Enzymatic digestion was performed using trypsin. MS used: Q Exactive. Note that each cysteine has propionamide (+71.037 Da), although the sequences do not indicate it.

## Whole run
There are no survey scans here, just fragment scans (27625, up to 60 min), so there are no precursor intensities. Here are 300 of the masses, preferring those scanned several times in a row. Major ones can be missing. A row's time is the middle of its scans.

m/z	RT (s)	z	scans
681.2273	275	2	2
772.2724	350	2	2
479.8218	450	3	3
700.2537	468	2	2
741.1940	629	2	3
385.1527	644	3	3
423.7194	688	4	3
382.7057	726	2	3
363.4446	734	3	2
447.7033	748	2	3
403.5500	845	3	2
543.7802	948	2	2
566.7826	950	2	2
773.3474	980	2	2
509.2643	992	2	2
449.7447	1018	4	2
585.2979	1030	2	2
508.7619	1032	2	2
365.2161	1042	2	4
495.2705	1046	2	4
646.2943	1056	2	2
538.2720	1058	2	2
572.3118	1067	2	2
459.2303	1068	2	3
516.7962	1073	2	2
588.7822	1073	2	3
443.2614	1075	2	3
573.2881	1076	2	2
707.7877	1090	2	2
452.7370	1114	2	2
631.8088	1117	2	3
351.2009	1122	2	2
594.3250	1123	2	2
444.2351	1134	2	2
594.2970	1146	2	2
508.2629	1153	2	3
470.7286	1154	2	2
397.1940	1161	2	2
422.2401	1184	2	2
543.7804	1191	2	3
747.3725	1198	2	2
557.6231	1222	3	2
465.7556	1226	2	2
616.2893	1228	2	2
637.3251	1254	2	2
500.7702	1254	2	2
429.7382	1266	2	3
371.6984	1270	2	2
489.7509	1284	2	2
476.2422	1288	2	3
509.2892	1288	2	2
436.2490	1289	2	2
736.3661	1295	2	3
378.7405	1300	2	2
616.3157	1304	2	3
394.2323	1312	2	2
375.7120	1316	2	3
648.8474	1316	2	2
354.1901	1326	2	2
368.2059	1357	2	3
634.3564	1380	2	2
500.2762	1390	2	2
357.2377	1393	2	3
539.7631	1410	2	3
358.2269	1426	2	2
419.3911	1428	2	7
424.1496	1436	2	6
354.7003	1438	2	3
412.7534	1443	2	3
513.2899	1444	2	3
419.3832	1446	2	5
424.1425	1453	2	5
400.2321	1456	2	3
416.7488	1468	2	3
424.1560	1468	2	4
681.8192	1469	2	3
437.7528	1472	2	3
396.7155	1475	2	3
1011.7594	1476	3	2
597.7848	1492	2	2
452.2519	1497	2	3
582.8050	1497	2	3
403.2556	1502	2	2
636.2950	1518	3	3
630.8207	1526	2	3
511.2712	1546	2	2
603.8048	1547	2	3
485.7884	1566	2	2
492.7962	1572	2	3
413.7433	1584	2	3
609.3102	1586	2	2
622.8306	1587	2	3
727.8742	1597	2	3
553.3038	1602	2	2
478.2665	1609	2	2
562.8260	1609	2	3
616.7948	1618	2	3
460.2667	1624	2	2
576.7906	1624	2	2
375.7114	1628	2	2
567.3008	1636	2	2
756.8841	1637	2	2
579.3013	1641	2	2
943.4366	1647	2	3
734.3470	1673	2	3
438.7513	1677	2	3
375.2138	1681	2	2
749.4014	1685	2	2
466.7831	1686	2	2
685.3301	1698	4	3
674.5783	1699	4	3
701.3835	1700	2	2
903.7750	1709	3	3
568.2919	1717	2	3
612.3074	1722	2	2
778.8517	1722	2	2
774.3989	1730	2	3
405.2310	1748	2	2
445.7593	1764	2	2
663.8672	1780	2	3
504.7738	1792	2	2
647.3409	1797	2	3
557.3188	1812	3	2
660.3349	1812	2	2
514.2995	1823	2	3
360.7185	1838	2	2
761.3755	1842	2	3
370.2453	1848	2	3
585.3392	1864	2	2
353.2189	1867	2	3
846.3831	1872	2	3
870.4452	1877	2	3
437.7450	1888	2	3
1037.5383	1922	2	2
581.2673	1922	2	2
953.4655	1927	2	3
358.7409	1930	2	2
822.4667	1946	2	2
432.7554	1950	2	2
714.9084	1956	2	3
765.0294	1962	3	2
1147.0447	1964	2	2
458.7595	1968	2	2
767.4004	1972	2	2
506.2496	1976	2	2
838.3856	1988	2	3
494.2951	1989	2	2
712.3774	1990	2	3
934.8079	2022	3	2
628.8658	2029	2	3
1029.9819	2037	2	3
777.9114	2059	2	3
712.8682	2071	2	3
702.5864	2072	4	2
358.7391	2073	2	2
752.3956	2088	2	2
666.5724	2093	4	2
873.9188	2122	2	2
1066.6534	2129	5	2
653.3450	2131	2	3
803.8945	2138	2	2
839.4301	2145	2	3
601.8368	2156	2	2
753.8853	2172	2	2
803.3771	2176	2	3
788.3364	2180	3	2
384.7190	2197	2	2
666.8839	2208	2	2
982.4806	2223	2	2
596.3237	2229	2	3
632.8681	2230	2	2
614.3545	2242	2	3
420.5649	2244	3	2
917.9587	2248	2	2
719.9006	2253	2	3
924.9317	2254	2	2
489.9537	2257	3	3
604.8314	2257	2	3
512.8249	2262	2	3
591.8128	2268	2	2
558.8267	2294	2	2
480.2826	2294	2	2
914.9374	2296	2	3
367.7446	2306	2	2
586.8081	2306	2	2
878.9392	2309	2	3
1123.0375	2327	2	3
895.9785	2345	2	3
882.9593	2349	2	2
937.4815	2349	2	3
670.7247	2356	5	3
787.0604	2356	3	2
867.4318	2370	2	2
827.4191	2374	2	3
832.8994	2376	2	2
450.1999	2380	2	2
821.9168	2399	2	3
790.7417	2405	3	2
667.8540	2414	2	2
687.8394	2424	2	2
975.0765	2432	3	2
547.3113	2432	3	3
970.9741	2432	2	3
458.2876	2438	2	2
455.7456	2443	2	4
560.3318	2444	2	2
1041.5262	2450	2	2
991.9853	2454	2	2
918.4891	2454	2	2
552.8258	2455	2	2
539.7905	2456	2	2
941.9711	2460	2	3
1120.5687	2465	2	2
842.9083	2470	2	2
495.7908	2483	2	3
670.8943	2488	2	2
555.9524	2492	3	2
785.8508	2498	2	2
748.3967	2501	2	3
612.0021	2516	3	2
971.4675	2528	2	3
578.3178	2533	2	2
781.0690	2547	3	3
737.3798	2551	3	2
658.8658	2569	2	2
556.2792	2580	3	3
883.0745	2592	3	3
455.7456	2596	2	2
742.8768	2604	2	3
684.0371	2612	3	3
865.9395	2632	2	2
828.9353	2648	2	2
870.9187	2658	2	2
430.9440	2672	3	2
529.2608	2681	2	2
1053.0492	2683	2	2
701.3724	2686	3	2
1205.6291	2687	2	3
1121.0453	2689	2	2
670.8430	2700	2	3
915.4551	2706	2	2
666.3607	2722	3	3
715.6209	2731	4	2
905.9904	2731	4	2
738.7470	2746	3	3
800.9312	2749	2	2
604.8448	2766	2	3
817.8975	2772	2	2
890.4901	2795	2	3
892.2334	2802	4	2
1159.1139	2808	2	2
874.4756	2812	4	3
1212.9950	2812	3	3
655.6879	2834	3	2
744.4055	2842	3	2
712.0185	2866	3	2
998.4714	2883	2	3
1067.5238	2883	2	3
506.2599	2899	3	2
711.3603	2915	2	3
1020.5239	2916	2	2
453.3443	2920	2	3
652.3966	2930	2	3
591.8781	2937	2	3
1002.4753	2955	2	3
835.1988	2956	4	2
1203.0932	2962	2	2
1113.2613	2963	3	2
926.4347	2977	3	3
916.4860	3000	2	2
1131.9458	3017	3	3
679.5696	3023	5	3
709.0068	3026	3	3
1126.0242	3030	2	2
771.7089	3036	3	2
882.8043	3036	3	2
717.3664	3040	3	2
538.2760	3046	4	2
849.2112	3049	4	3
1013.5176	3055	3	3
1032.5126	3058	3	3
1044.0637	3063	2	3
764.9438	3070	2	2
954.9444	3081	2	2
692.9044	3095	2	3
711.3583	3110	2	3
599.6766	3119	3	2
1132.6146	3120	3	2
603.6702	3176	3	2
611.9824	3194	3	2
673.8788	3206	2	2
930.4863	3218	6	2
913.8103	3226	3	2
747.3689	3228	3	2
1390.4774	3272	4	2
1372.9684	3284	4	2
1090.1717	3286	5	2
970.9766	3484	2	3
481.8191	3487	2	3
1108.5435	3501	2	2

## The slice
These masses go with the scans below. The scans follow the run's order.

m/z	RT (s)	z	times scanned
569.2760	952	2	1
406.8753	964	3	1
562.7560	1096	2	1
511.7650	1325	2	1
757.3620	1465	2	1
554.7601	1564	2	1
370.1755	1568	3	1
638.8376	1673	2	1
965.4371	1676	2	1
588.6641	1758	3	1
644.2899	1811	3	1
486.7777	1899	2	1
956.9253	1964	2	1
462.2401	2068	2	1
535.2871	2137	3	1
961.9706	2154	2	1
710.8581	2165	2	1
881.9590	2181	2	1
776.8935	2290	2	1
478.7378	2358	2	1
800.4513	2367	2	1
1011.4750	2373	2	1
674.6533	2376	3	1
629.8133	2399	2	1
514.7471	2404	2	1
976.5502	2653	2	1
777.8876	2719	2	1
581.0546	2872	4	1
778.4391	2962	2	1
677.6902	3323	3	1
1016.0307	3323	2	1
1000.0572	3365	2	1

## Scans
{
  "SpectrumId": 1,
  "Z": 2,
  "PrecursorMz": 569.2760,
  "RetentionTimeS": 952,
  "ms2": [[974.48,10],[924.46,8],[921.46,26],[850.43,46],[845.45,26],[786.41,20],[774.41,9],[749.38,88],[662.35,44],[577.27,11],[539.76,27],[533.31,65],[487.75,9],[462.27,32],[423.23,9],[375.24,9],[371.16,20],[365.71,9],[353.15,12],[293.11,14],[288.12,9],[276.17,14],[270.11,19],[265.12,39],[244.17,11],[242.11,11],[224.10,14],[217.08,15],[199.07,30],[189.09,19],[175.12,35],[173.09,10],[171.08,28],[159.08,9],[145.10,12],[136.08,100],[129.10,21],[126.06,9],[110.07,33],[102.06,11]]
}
Best match: ESATSEASVTR
Conf.: 99%
Other contenders: none
Interpreted peaks:
mz,ion
102.06,a1
145.10,internal AT-CO
159.08,internal SA
173.09,internal AT
175.12,y1
189.09,a2
199.07,b2-H2O
217.08,b2
270.11,b3-H2O
276.17,y2
288.12,b3
371.16,b4-H2O
375.24,y3
462.27,y4
533.31,y5
662.35,y6
749.38,y7
850.43,y8
921.46,y9

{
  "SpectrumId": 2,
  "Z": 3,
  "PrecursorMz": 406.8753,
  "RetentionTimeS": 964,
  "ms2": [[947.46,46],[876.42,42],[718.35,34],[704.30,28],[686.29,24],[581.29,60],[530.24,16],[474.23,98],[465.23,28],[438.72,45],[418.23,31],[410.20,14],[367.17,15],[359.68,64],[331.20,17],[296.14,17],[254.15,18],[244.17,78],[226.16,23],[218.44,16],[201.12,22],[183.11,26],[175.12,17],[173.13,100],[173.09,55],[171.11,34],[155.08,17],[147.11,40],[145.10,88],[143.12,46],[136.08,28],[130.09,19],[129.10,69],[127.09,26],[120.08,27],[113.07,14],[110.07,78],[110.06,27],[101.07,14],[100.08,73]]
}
Best match: ATVAGTHYSSPK
Conf.: 99%
Other contenders: none
Interpreted peaks:
mz,ion
110.07,immonium H
129.10,y1-H2O
130.09,y1-NH3
136.08,immonium Y
143.12,internal VA-CO
145.10,a2
147.11,y1
155.08,b2-H2O
171.11,internal VA
173.09,b2
173.13,internal TV-CO
183.11,internal TV-H2O
201.12,internal TV
226.16,y2-H2O
244.17,y2
254.15,b3-H2O
296.14,internal GTH
331.20,y3
359.68,y6++
367.17,internal AGTH
410.20,y7++
418.23,y4
438.72,y8++
465.23,y9-H2O++
474.23,y9++
581.29,y5
718.35,y6
876.42,y8
947.46,y9

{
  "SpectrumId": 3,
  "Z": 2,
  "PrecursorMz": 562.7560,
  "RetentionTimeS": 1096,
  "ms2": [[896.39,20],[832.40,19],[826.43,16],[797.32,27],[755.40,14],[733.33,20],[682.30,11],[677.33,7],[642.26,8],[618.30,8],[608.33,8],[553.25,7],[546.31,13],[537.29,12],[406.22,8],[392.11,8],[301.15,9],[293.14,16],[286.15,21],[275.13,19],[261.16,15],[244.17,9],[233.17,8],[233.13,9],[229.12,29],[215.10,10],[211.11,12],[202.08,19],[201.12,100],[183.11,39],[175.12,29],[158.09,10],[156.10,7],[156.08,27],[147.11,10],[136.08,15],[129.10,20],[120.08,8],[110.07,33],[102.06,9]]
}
Best match: EVVDEM[Oxidation]LHH
Conf.: 99%
Other contenders: none
Interpreted peaks:
mz,ion
102.06,a1
110.07,immonium H
156.08,y1
201.12,a2
211.11,b2-H2O
229.12,b2
275.13,y2-H2O
293.14,y2
392.11,internal DEM[Oxidation]
406.22,y3
553.25,y4
618.30,y5-CH4SO
682.30,y5
733.33,y6-CH4SO
797.32,y6
832.40,y7-CH4SO
896.39,y7

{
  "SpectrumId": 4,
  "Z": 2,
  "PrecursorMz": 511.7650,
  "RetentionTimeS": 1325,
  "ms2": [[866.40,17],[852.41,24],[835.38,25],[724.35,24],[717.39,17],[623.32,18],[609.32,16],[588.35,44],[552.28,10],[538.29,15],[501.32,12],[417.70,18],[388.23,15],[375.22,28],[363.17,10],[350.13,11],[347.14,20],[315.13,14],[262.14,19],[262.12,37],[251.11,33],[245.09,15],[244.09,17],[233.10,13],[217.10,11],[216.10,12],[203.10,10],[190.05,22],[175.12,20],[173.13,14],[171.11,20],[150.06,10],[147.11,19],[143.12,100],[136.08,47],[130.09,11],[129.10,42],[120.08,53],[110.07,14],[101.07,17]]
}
Best match: AVQDAYLDK
Conf.: 99%
Other contenders: none
Interpreted peaks:
mz,ion
101.07,immonium Q
129.10,y1-H2O
130.09,y1-NH3
136.08,immonium Y
143.12,a2
147.11,y1
171.11,b2
216.10,internal QD-CO
244.09,internal QD
262.14,y2
315.13,internal QDA
350.13,internal DAY
375.22,y3
417.70,y7-H2O++
538.29,y4
609.32,y5
724.35,y6
835.38,y7-NH3
852.41,y7

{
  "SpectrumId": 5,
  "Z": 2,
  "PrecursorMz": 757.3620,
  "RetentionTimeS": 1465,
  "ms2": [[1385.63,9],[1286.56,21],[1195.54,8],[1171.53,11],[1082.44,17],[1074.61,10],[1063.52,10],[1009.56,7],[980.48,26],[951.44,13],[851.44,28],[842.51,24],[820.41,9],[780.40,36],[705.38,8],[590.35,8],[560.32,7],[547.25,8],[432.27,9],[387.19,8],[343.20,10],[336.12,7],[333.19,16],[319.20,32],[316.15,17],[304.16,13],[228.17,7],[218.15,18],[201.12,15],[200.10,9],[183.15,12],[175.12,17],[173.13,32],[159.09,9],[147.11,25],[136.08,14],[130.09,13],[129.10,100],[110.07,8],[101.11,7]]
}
Best match: KVDGYMDDSAITAK
Conf.: 99%
Other contenders: none
Interpreted peaks:
mz,ion
101.11,a1
129.10,y1-H2O
130.09,y1-NH3
136.08,immonium Y
147.11,y1
201.12,y2-NH3
218.15,y2
228.17,b2
319.20,y3
336.12,internal DGY
343.20,b3
387.19,internal DSAI
590.35,y6
705.38,y7
820.41,y8
951.44,y9
1082.44,b10
1171.53,y11
1195.54,b11
1286.56,y12
1385.63,y13

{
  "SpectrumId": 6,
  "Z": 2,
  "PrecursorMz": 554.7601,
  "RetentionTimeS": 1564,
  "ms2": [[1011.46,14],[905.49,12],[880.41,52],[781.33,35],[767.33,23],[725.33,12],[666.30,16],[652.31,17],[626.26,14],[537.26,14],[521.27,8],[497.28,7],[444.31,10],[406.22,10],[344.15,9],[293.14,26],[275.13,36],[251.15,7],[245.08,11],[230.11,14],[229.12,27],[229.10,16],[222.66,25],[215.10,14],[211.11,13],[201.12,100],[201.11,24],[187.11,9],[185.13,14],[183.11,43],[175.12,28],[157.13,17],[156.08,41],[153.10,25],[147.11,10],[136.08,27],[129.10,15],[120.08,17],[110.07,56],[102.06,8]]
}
Against scan 3, this peptide measures about 15.99 Da lighter. Shared peaks include that scan's b2, y1, y2 and y3. Moved by the same mass: scan 3's y4 to 537.26, y5 to 666.30, y6 to 781.33.
Best match: EVVDEMLHH
Conf.: 99%
Other contenders: none
Interpreted peaks:
mz,ion
102.06,a1
110.07,immonium H
156.08,y1
187.11,internal VD-CO
201.12,a2
211.11,b2-H2O
215.10,internal VD
229.12,b2
245.08,internal DE
251.15,internal LH
275.13,y2-H2O
293.14,y2
344.15,internal VDE
406.22,y3
537.26,y4
666.30,y5
781.33,y6

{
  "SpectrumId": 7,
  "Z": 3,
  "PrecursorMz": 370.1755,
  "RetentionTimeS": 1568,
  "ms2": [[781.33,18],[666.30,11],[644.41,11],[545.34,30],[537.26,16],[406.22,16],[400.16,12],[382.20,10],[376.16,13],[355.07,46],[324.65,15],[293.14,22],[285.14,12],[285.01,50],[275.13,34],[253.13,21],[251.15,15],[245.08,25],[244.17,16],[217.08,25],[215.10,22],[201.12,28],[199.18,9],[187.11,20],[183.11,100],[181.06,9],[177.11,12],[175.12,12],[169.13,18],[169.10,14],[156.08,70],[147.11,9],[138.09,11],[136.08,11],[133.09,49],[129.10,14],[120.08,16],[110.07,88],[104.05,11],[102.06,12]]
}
Same neutral mass as scan 6, at another charge and at about the same time. Recurring here: that scan's y1, y2, y3, y4, y5 and y6.
Best match: EVVDEMLHH
Conf.: 99%
Other contenders: none
Interpreted peaks:
mz,ion
102.06,a1
104.05,immonium M
110.07,immonium H
156.08,y1
201.12,a2
275.13,y2-H2O
293.14,y2
324.65,y5-H2O++
406.22,y3
537.26,y4
666.30,y5
781.33,y6

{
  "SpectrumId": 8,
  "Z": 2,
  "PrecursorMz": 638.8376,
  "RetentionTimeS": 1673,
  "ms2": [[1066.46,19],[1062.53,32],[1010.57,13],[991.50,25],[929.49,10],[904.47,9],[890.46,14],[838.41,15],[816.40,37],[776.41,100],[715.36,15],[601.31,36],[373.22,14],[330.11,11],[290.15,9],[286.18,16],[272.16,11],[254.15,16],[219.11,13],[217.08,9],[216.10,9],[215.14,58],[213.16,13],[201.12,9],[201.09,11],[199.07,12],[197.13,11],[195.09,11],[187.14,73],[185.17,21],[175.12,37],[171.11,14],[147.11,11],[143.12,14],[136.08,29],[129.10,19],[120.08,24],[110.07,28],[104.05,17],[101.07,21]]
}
Best match: TLASQPGNVFSR
Conf.: 90%
Other contenders: none
Interpreted peaks:
mz,ion
101.07,immonium Q
120.08,immonium F
175.12,y1
187.14,a2
197.13,b2-H2O
215.14,b2
216.10,internal SQ
254.15,internal LAS-H2O
272.16,internal LAS
286.18,b3
776.41,y7
904.47,y8
991.50,y9
1062.53,y10

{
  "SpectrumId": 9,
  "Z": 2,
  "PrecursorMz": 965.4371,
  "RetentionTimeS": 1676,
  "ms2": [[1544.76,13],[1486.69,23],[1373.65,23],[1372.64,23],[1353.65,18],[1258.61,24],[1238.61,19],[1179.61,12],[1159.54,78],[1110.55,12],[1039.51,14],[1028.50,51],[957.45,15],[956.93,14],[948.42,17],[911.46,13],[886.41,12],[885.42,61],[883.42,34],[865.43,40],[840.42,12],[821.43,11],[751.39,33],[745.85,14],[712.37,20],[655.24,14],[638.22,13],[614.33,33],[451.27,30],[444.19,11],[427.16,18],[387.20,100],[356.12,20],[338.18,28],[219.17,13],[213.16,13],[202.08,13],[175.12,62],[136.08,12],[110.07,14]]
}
Best match: SNGNANNVMYNHYIYR
Conf.: 99%
Other contenders: none
Interpreted peaks:
mz,ion
110.07,immonium H
136.08,immonium Y
175.12,y1
202.08,b2
338.18,y2
356.12,b4-NH3
427.16,b5-NH3
444.19,b5
451.27,y3
614.33,y4
655.24,b7-NH3
751.39,y5
865.43,y6
956.93,prec-NH3++
1028.50,y7
1159.54,y8
1258.61,y9
1372.64,y10
1373.65,y10 M+1
1486.69,y11

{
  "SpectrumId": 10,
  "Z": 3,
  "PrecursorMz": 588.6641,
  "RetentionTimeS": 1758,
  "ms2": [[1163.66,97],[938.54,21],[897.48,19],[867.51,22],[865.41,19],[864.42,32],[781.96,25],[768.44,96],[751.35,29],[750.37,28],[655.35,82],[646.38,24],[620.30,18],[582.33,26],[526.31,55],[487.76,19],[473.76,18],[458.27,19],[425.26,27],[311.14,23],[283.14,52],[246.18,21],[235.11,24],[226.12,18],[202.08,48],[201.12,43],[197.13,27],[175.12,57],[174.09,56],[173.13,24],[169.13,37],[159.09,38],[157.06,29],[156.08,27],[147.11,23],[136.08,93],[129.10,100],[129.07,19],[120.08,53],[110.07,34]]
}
Best match: NSGTIKPQAVIETLHR
Conf.: 99%
Other contenders: none
Interpreted peaks:
mz,ion
110.07,immonium H
174.09,a2
175.12,y1
202.08,b2
226.12,internal PQ
526.31,y4
582.33,y10++
646.38,y11++
655.35,y5
768.44,y6
781.96,y14++
867.51,y7
897.48,b9
938.54,y8
1163.66,y10

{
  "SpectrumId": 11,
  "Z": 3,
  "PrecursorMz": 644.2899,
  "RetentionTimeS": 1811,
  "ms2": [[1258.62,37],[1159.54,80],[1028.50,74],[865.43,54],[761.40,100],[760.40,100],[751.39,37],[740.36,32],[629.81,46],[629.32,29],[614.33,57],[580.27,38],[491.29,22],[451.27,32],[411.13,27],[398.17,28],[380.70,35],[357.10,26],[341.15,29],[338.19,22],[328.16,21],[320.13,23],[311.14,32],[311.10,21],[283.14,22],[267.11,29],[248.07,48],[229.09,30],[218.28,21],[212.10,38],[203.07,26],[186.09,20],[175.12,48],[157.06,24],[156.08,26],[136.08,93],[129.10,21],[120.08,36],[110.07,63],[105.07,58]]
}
Relative to scan 9, the neutral mass is about 0.99 Da heavier. Recurring here: that scan's y2, y3, y4, y5, y6, y7, y8 and y9. Moved by the same mass: that scan's b2 to 203.07.
Best match: SN[Deamidated]GNANNVMYNHYIYR
Conf.: 95%
Other contenders: none
Interpreted peaks:
mz,ion
110.07,immonium H
136.08,immonium Y
175.12,y1
186.09,internal NA
203.07,b2
229.09,internal NN
328.16,internal NNV
338.19,y2
357.10,b4-NH3
451.27,y3
580.27,y8++
614.33,y4
629.81,y9++
751.39,y5
865.43,y6
1028.50,y7
1159.54,y8
1258.62,y9

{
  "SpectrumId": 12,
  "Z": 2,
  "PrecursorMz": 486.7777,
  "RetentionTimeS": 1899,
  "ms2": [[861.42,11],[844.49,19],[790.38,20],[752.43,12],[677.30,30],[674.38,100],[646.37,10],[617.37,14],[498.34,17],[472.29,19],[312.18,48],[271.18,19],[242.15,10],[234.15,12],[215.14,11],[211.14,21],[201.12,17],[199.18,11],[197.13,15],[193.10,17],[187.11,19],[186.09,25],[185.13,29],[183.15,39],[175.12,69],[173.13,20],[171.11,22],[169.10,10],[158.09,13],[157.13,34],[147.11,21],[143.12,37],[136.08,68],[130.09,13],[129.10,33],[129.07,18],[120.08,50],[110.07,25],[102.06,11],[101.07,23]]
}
Best match: GAGLGSELLR
Conf.: 99%
Other contenders: none
Interpreted peaks:
mz,ion
101.07,a2
102.06,immonium E
129.07,b2
158.09,a3
175.12,y1
186.09,b3
242.15,internal AGL
271.18,y2-NH3
674.38,y6
844.49,y8

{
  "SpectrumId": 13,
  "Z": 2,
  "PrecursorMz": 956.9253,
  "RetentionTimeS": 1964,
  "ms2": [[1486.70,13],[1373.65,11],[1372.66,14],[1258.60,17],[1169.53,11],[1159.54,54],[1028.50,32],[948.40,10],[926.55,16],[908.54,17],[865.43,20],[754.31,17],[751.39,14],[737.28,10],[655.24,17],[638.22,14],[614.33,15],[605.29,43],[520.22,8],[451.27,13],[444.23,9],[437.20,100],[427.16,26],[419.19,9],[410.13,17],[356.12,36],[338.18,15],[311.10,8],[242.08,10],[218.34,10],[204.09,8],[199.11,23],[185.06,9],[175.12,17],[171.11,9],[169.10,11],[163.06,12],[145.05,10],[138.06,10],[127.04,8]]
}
Relative to scan 9, the neutral mass is about 17.02 Da lighter. Recurring here: scan 9's y4, y5, y6, y7, y8, y9, y10 and y11. Moved by the same mass: scan 9's b2 to 185.06, b5 to 427.16.
Best match: SN[Ammonia-loss]GNANNVMYNHYIYR
Conf.: 70%
Other contenders: none
Interpreted peaks:
mz,ion
175.12,y1
185.06,b2
242.08,b3
338.18,y2
356.12,b4
410.13,b5-NH3
427.16,b5
451.27,y3
614.33,y4
638.22,b7-NH3
655.24,b7
737.28,b8-NH3
751.39,y5
754.31,b8
865.43,y6
948.40,prec-NH3++
1028.50,y7
1159.54,y8
1258.60,y9
1372.66,y10
1486.70,y11

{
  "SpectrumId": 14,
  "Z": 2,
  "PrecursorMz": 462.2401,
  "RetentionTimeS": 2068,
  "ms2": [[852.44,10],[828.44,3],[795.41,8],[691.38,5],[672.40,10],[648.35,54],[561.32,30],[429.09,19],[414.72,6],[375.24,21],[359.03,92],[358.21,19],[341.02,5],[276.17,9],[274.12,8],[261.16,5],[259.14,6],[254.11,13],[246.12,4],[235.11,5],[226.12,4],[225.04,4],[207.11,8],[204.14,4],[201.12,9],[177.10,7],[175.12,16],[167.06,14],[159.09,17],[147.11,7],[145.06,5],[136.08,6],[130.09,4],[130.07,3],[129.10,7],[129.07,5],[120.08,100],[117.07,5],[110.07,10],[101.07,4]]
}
Best match: AGFSWVTR
Conf.: 99%
Other contenders: none
Interpreted peaks:
mz,ion
101.07,a2
120.08,immonium F
129.07,b2
159.09,immonium W
175.12,y1
201.12,internal VT
207.11,internal FS-CO
235.11,internal FS
246.12,internal SW-CO
259.14,y2-NH3
274.12,internal SW
276.17,y2
358.21,y3-NH3
375.24,y3
561.32,y4
648.35,y5
795.41,y6
852.44,y7

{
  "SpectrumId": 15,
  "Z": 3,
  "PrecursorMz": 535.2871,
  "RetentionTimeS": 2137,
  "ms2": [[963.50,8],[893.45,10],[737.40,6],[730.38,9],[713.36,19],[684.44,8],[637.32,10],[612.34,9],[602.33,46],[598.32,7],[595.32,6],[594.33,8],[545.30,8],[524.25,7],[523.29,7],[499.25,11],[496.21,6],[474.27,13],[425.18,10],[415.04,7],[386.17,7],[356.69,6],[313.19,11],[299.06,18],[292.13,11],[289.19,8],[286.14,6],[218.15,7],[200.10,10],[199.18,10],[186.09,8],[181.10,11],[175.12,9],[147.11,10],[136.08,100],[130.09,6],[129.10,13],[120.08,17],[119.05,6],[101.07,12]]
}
Best match: QAIIDAVYQGAGQAAK
Conf.: 99%
Other contenders: none
Interpreted peaks:
mz,ion
101.07,a1
129.10,y1-H2O
130.09,y1-NH3
136.08,immonium Y
147.11,y1
186.09,internal QG
200.10,b2
218.15,y2
286.14,internal DAV
289.19,y3
292.13,internal YQ
313.19,b3
474.27,y5
523.29,b5-H2O
545.30,y6
594.33,b6-H2O
602.33,y7
612.34,b6
713.36,y8-NH3
730.38,y8
893.45,y9

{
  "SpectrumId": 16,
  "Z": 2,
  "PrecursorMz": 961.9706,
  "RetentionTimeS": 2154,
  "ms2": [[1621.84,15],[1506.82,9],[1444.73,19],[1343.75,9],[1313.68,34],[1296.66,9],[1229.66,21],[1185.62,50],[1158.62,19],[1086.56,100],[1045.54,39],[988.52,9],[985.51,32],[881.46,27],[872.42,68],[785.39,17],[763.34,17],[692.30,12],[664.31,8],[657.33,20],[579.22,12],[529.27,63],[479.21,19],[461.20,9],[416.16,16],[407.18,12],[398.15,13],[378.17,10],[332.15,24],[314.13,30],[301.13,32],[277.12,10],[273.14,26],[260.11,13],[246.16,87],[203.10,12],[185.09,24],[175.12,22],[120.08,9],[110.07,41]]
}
Best match: TTEFMQVTLSQQPADAR
Conf.: 99%
Other contenders: none
Interpreted peaks:
mz,ion
120.08,immonium F
175.12,y1
185.09,b2-H2O
203.10,b2
246.16,y2
260.11,internal MQ
277.12,internal EF
314.13,b3-H2O
332.15,b3
378.17,internal TEF
407.18,internal FMQ
461.20,b4-H2O
479.21,b4
529.27,y5
657.33,y6
785.39,y7
872.42,y8
985.51,y9
1086.56,y10
1185.62,y11
1296.66,y12-NH3
1313.68,y12
1444.73,y13

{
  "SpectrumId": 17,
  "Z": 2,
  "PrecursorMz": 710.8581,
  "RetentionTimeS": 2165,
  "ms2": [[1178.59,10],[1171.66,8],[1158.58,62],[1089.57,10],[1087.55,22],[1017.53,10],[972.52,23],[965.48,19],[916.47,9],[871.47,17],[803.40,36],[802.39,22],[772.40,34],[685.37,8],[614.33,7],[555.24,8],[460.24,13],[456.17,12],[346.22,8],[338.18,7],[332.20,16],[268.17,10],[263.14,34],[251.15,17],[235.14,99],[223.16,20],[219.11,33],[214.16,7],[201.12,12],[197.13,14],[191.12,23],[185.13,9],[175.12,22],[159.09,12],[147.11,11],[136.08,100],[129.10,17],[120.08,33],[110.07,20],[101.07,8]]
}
Best match: YVADTVSALYYR
Conf.: 99%
Other contenders: none
Interpreted peaks:
mz,ion
136.08,immonium Y
175.12,y1
185.13,internal AL
201.12,internal TV
235.14,a2
263.14,b2
338.18,y2
614.33,y4
685.37,y5
772.40,y6
871.47,y7
972.52,y8
1087.55,y9
1158.58,y10

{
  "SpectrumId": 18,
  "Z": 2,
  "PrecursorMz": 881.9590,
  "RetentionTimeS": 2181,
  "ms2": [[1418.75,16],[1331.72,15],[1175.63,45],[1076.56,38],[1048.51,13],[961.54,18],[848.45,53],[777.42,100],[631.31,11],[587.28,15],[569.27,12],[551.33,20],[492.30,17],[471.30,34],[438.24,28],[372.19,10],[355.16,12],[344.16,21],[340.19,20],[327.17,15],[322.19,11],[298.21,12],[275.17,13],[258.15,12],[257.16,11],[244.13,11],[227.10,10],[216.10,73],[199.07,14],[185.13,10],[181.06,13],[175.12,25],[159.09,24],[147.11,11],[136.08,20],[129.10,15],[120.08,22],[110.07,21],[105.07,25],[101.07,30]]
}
Best match: SQQSGVVDIAPELYQK via the M+1 peak
Conf.: 99%
Other contenders: none
Interpreted peaks:
mz,ion
101.07,immonium Q
129.10,y1-H2O
136.08,immonium Y
147.11,y1
185.13,internal IA
199.07,b2-NH3
216.10,b2
227.10,internal PE
244.13,internal SGV
257.16,y2-H2O
258.15,y2-NH3
275.17,y2
340.19,internal PEL
344.16,b3
372.19,internal QSGV
438.24,y3
551.33,y4
569.27,b6-H2O
587.28,b6
631.31,internal PELYQ
777.42,y6
848.45,y7
961.54,y8
1076.56,y9
1175.63,y10
1331.72,y12
1418.75,y13

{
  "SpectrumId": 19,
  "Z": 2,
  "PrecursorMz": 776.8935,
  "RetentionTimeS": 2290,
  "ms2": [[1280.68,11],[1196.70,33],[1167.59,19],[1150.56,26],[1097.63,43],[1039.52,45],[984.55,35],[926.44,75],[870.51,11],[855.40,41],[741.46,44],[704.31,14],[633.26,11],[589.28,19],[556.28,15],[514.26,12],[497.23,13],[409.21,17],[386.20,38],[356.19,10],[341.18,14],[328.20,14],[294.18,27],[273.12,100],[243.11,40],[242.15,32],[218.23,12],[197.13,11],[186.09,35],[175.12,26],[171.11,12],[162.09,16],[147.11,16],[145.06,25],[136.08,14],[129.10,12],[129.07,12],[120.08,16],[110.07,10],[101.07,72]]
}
Best match: SGQLQIAGNQFDFK
Conf.: 99%
Other contenders: none
Interpreted peaks:
mz,ion
101.07,immonium Q
120.08,immonium F
129.07,internal AG
129.10,y1-H2O
145.06,b2
147.11,y1
242.15,internal QL
273.12,b3
294.18,y2
386.20,b4
409.21,y3
497.23,b5-NH3
514.26,b5
556.28,y4
855.40,y7
926.44,y8
1039.52,y9
1150.56,y10-NH3
1167.59,y10
1280.68,y11
Probable second peptide in the scan: GQGIVLNEPSVVAIR, 2+, precursor 776.45. Ions: y1 175.12, b2 186.09, b3 243.11, b4 356.19, y7 741.46, y8 870.51, y9 984.55, y10 1097.63, y11 1196.70

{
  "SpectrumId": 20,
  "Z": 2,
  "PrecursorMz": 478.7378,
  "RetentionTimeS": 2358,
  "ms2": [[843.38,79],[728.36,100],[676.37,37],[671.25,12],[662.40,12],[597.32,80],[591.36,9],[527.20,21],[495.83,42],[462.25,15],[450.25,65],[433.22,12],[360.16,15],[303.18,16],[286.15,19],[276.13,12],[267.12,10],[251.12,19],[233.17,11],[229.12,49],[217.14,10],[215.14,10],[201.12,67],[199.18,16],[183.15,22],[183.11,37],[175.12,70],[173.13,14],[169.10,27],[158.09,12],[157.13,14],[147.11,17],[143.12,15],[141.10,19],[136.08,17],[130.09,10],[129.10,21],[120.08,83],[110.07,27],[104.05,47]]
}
Best match: LDMFFQR
Conf.: 99%
Other contenders: none
Interpreted peaks:
mz,ion
104.05,immonium M
120.08,immonium F
158.09,y1-NH3
175.12,y1
201.12,a2
229.12,b2
276.13,internal FQ
286.15,y2-NH3
303.18,y2
360.16,b3
433.22,y3-NH3
450.25,y3
597.32,y4
728.36,y5
843.38,y6

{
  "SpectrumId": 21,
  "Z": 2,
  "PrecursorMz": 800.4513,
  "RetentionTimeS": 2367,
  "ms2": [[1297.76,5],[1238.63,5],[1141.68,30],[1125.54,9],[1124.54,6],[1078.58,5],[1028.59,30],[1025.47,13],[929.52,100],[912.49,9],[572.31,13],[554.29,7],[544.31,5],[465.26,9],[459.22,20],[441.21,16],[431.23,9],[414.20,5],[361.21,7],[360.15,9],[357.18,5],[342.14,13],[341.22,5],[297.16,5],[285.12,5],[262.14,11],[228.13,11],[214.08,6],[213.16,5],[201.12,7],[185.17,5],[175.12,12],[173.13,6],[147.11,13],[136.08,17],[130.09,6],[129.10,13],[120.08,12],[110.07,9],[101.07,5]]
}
Best match: SGSAGVIVPPVGYLQR
Conf.: 90%
Other contenders: none
Interpreted peaks:
mz,ion
101.07,immonium Q
136.08,immonium Y
175.12,y1
185.17,internal VI-CO
213.16,internal VI
214.08,b3-H2O
228.13,internal AGV
285.12,b4-H2O
341.22,internal AGVI
342.14,b5-H2O
360.15,b5
431.23,a6
441.21,b6-H2O
459.22,b6
465.26,y8++
544.31,a7
554.29,b7-H2O
572.31,b7
912.49,y8-NH3
929.52,y8
1028.59,y9
1141.68,y10
1297.76,y12

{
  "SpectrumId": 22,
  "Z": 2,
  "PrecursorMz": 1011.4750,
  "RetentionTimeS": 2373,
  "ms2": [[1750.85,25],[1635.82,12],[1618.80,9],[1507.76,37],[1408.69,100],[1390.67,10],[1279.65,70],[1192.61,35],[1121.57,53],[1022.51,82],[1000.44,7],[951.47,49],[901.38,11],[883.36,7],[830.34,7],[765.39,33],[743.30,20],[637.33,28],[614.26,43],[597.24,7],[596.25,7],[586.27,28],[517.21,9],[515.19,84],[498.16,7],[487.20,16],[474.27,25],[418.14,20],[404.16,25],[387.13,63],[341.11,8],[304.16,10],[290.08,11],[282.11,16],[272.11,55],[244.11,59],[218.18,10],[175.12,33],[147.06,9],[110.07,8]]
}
Best match: PCDQVESAVAWQYGIER
Conf.: 99%
Other contenders: none
Interpreted peaks:
mz,ion
175.12,y1
244.11,a2
272.11,b2
290.08,internal CD
304.16,y2
387.13,b3
418.14,internal CDQ
474.27,y4
487.20,a4
498.16,b4-NH3
515.19,b4
517.21,internal CDQV
586.27,a5
596.25,b5-H2O
597.24,b5-NH3
614.26,b5
637.33,y5
743.30,b6
765.39,y6
830.34,b7
883.36,b8-H2O
901.38,b8
951.47,y7
1000.44,b9
1022.51,y8
1121.57,y9
1192.61,y10
1279.65,y11
1390.67,y12-H2O
1408.69,y12
1507.76,y13
1618.80,y14-NH3
1635.82,y14
1750.85,y15

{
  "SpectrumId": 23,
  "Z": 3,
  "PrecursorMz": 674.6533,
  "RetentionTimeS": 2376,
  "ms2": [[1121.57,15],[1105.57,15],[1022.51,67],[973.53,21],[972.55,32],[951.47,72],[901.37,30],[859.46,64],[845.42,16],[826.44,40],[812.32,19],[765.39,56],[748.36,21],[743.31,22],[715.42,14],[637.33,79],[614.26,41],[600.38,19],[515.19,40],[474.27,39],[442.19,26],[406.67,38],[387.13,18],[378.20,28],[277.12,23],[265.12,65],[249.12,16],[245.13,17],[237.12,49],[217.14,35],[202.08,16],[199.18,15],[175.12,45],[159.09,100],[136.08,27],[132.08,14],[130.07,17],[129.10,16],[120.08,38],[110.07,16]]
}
Same neutral mass as scan 22, at another charge and at about the same time. The peaks in common include that scan's b8, y1, y4, y5, y6, y7, y8 and y9.
Best match: PCDQVESAVAWQYGIER
Conf.: 99%
Other contenders: none
Interpreted peaks:
mz,ion
136.08,immonium Y
159.09,immonium W
175.12,y1
387.13,b3
474.27,y4
515.19,b4
614.26,b5
637.33,y5
743.31,b6
748.36,y6-NH3
765.39,y6
812.32,b7-H2O
901.37,b8
951.47,y7
1022.51,y8
1121.57,y9

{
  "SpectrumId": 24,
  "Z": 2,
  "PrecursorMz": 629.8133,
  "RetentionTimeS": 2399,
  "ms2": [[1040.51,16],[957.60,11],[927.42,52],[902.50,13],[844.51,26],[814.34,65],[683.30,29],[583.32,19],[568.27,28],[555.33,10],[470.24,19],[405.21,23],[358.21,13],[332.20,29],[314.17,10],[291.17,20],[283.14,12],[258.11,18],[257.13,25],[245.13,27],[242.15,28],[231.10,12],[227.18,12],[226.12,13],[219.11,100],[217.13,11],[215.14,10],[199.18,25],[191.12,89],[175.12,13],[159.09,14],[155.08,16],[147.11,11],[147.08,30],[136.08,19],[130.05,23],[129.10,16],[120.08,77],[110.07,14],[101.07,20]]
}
Best match: AFILMDYNSGK
Conf.: 99%
Other contenders: none
Interpreted peaks:
mz,ion
120.08,immonium F
129.10,y1-H2O
136.08,immonium Y
147.11,y1
191.12,a2
199.18,internal IL-CO
219.11,b2
227.18,internal IL
291.17,y3
332.20,b3
358.21,internal ILM
405.21,y4
568.27,y5
683.30,y6
814.34,y7
927.42,y8
1040.51,y9

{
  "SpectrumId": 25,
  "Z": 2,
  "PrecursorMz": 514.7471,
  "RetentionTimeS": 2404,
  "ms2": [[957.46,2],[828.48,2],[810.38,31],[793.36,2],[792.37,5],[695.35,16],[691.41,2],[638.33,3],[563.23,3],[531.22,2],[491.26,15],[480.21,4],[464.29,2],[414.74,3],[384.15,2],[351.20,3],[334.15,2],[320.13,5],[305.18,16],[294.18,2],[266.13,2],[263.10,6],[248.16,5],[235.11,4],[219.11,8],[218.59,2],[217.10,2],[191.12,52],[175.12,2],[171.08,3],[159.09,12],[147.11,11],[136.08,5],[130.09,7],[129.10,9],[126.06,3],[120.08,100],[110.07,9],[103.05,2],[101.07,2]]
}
Best match: AFDGFWGTK
Conf.: 99%
Other contenders: none
Interpreted peaks:
mz,ion
120.08,immonium F
129.10,y1-H2O
130.09,y1-NH3
147.11,y1
159.09,immonium W
191.12,a2
219.11,b2
235.11,internal FD-CO
248.16,y2
263.10,internal FD
305.18,y3
320.13,internal FDG
491.26,y4
638.33,y5
695.35,y6
792.37,y7-H2O
810.38,y7
957.46,y8

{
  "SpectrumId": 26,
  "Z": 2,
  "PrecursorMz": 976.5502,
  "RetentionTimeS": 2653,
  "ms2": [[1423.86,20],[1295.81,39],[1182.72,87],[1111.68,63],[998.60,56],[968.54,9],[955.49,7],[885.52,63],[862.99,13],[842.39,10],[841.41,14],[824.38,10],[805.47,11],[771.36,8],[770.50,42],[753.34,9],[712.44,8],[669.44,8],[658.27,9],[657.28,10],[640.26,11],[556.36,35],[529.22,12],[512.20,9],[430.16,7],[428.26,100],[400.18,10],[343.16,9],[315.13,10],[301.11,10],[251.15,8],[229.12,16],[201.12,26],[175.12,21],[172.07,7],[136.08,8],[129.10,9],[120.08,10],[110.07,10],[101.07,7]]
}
Best match: DLNGEQLALIDTIKPGVR
Conf.: 99%
Other contenders: none
Interpreted peaks:
mz,ion
101.07,immonium Q
172.07,internal NG
175.12,y1
201.12,a2
229.12,b2
301.11,internal NGE
315.13,internal GEQ
343.16,b3
400.18,b4
428.26,y4
512.20,b5-NH3
529.22,b5
556.36,y5
640.26,b6-NH3
657.28,b6
669.44,y6
712.44,y13++
753.34,b7-NH3
770.50,y7
805.47,y15++
824.38,b8-NH3
841.41,b8
885.52,y8
998.60,y9
1111.68,y10
1182.72,y11
1295.81,y12
1423.86,y13

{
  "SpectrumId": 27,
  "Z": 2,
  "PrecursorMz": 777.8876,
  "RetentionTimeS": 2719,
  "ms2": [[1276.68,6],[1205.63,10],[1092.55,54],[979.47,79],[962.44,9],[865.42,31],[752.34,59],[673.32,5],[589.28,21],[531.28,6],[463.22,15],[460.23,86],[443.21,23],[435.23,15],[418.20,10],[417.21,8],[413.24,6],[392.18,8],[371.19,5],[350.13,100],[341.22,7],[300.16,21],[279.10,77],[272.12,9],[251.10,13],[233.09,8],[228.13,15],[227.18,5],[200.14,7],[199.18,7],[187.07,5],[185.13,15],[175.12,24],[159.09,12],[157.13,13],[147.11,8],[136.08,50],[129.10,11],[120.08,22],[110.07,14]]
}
Best match: YDALLNLYEPGMR
Conf.: 99%
Other contenders: none
Interpreted peaks:
mz,ion
136.08,immonium Y
157.13,internal AL-CO
175.12,y1
185.13,internal AL
187.07,internal DA
199.18,internal LL-CO
200.14,internal LN-CO
227.18,internal LL
228.13,internal LN
251.10,a2
279.10,b2
300.16,internal DAL
341.22,internal LLN
350.13,b3
413.24,internal DALL
435.23,a4
443.21,y4-NH3
460.23,y4
463.22,b4
589.28,y5
673.32,b6-NH3
752.34,y6
865.42,y7
962.44,y8-NH3
979.47,y8
1092.55,y9
1205.63,y10
1276.68,y11

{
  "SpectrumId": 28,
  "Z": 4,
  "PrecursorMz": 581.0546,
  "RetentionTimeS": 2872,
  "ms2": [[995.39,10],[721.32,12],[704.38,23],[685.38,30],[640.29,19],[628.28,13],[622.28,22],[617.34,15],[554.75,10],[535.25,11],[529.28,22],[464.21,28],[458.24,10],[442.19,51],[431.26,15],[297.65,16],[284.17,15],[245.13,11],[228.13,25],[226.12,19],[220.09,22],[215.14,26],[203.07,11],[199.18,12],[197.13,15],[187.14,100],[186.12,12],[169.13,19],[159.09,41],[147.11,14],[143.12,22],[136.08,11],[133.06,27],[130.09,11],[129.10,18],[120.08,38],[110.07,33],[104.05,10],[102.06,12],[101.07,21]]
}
Best match: TIINVMEMHHALQVSWGNLK
Conf.: 90%
Other contenders: none
Interpreted peaks:
mz,ion
101.07,immonium Q
102.06,immonium E
104.05,immonium M
110.07,immonium H
129.10,y1-H2O
130.09,y1-NH3
147.11,y1
159.09,immonium W
187.14,a2
197.13,b2-H2O
215.14,b2
431.26,y4
617.34,y5
704.38,y6

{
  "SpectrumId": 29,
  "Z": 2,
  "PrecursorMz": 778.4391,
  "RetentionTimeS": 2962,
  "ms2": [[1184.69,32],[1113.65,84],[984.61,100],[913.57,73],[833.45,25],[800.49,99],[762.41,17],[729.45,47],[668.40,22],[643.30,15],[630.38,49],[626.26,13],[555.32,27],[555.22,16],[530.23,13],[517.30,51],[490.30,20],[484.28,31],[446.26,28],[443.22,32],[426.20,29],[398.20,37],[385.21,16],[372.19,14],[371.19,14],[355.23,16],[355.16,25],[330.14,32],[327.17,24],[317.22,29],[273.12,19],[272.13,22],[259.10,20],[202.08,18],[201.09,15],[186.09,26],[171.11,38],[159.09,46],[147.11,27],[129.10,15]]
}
Best match: LGSNAEALAVIAEAVK
Conf.: 99%
Other contenders: none
Interpreted peaks:
mz,ion
129.10,y1-H2O
147.11,y1
171.11,b2
186.09,internal NA
201.09,internal AE
202.08,internal SN
259.10,internal GSN
272.13,internal AEA
273.12,internal SNA
317.22,y3
330.14,internal GSNA
355.16,b4-NH3
355.23,internal ALAV
372.19,b4
385.21,internal AEAL
426.20,b5-NH3
443.22,b5
446.26,y4
517.30,y5
630.38,y6
643.30,b7
729.45,y7
800.49,y8
913.57,y9
984.61,y10
1113.65,y11
1184.69,y12

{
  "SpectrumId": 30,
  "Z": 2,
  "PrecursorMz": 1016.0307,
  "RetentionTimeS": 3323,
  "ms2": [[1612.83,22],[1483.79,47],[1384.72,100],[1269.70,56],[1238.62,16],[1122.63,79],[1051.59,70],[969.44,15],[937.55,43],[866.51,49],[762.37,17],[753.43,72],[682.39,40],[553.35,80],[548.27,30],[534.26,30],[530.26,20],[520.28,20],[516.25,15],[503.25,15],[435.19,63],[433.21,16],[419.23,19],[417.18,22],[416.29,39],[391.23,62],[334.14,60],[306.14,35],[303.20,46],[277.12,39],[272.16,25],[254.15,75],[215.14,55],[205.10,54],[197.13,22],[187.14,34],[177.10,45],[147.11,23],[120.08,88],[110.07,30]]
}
Best match: LTGFEVDFANALAEHLGVK
Conf.: 99%
Other contenders: none
Interpreted peaks:
mz,ion
110.07,immonium H
120.08,immonium F
147.11,y1
177.10,internal GF-CO
187.14,a2
197.13,b2-H2O
205.10,internal GF
215.14,b2
254.15,b3-H2O
272.16,b3
277.12,internal FE
303.20,y3
306.14,internal TGF
334.14,internal GFE
391.23,a4
416.29,y4
419.23,b4
433.21,internal GFEV
435.19,internal TGFE
530.26,b5-H2O
548.27,b5
553.35,y5
682.39,y6
753.43,y7
762.37,b7
866.51,y8
937.55,y9
1051.59,y10
1122.63,y11
1269.70,y12
1384.72,y13
1483.79,y14
1612.83,y15

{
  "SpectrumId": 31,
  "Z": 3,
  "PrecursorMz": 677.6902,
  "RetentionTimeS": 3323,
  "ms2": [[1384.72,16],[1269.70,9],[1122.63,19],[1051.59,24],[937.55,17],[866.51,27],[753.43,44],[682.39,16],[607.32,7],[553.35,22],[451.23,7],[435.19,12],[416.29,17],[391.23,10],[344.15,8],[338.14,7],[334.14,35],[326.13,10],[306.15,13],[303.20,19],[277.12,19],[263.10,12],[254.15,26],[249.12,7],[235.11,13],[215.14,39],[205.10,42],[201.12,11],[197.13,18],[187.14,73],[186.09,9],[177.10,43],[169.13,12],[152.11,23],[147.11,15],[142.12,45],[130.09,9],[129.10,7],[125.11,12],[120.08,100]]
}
Same neutral mass as scan 30, at another charge and at about the same time. Recurring here: scan 30's y6, y7, y8, y9, y10, y11, y12 and y13.
Best match: LTGFEVDFANALAEHLGVK
Conf.: 99%
Other contenders: none
Interpreted peaks:
mz,ion
120.08,immonium F
129.10,y1-H2O
130.09,y1-NH3
147.11,y1
152.11,y3++
177.10,internal GF-CO
186.09,internal AN
187.14,a2
197.13,b2-H2O
205.10,internal GF
215.14,b2
235.11,internal DF-CO
249.12,internal FE-CO
254.15,b3-H2O
263.10,internal DF
277.12,internal FE
303.20,y3
306.15,internal TGF
326.13,internal EVD-H2O
334.14,internal GFE
338.14,internal AEH
344.15,internal EVD
416.29,y4
435.19,internal TGFE
451.23,internal LAEH
553.35,y5
682.39,y6
753.43,y7
866.51,y8
937.55,y9
1051.59,y10
1122.63,y11
1269.70,y12
1384.72,y13

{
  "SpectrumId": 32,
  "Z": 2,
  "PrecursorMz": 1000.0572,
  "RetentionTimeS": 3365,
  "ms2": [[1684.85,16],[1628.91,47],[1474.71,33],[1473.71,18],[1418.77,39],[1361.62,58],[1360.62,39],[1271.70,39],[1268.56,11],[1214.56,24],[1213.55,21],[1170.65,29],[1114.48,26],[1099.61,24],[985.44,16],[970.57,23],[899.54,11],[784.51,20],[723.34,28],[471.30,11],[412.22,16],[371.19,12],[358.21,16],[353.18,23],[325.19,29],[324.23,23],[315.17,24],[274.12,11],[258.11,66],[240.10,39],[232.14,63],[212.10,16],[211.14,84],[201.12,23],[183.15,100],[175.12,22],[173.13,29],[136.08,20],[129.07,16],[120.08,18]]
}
Best match: EQLPIFTAEADQLALLAR
Conf.: 90%
Other contenders: none
Interpreted peaks:
mz,ion
120.08,immonium F
175.12,y1
240.10,b2-H2O
258.11,b2
324.23,internal LPI
353.18,b3-H2O
358.21,internal PIF
371.19,b3
471.30,internal LPIF
784.51,y7
899.54,y8
970.57,y9
1099.61,y10
1170.65,y11
1271.70,y12
1418.77,y13
1628.91,y15

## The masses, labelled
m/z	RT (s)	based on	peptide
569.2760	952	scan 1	ESATSEASVTR
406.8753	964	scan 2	ATVAGTHYSSPK
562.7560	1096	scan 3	EVVDEM[Oxidation]LHH
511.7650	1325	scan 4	AVQDAYLDK
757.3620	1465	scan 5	KVDGYMDDSAITAK
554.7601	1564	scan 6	EVVDEMLHH
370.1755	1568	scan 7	EVVDEMLHH
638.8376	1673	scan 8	TLASQPGNVFSR
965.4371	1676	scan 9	SNGNANNVMYNHYIYR
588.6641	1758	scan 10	NSGTIKPQAVIETLHR
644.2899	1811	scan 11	SN[Deamidated]GNANNVMYNHYIYR
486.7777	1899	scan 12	GAGLGSELLR
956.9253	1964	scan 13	SN[Ammonia-loss]GNANNVMYNHYIYR (uncertain)
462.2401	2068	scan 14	AGFSWVTR
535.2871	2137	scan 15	QAIIDAVYQGAGQAAK
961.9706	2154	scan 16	TTEFMQVTLSQQPADAR
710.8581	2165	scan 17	YVADTVSALYYR
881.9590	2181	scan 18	SQQSGVVDIAPELYQK via the M+1 peak
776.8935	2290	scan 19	SGQLQIAGNQFDFK
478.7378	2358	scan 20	LDMFFQR
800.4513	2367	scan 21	SGSAGVIVPPVGYLQR
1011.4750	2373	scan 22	PCDQVESAVAWQYGIER
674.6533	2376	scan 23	PCDQVESAVAWQYGIER
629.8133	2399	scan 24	AFILMDYNSGK
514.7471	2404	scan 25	AFDGFWGTK
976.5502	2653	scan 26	DLNGEQLALIDTIKPGVR
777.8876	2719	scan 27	YDALLNLYEPGMR
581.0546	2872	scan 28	TIINVMEMHHALQVSWGNLK
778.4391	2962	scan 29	LGSNAEALAVIAEAVK
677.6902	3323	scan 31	LTGFEVDFANALAEHLGVK
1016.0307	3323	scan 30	LTGFEVDFANALAEHLGVK
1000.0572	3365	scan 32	EQLPIFTAEADQLALLAR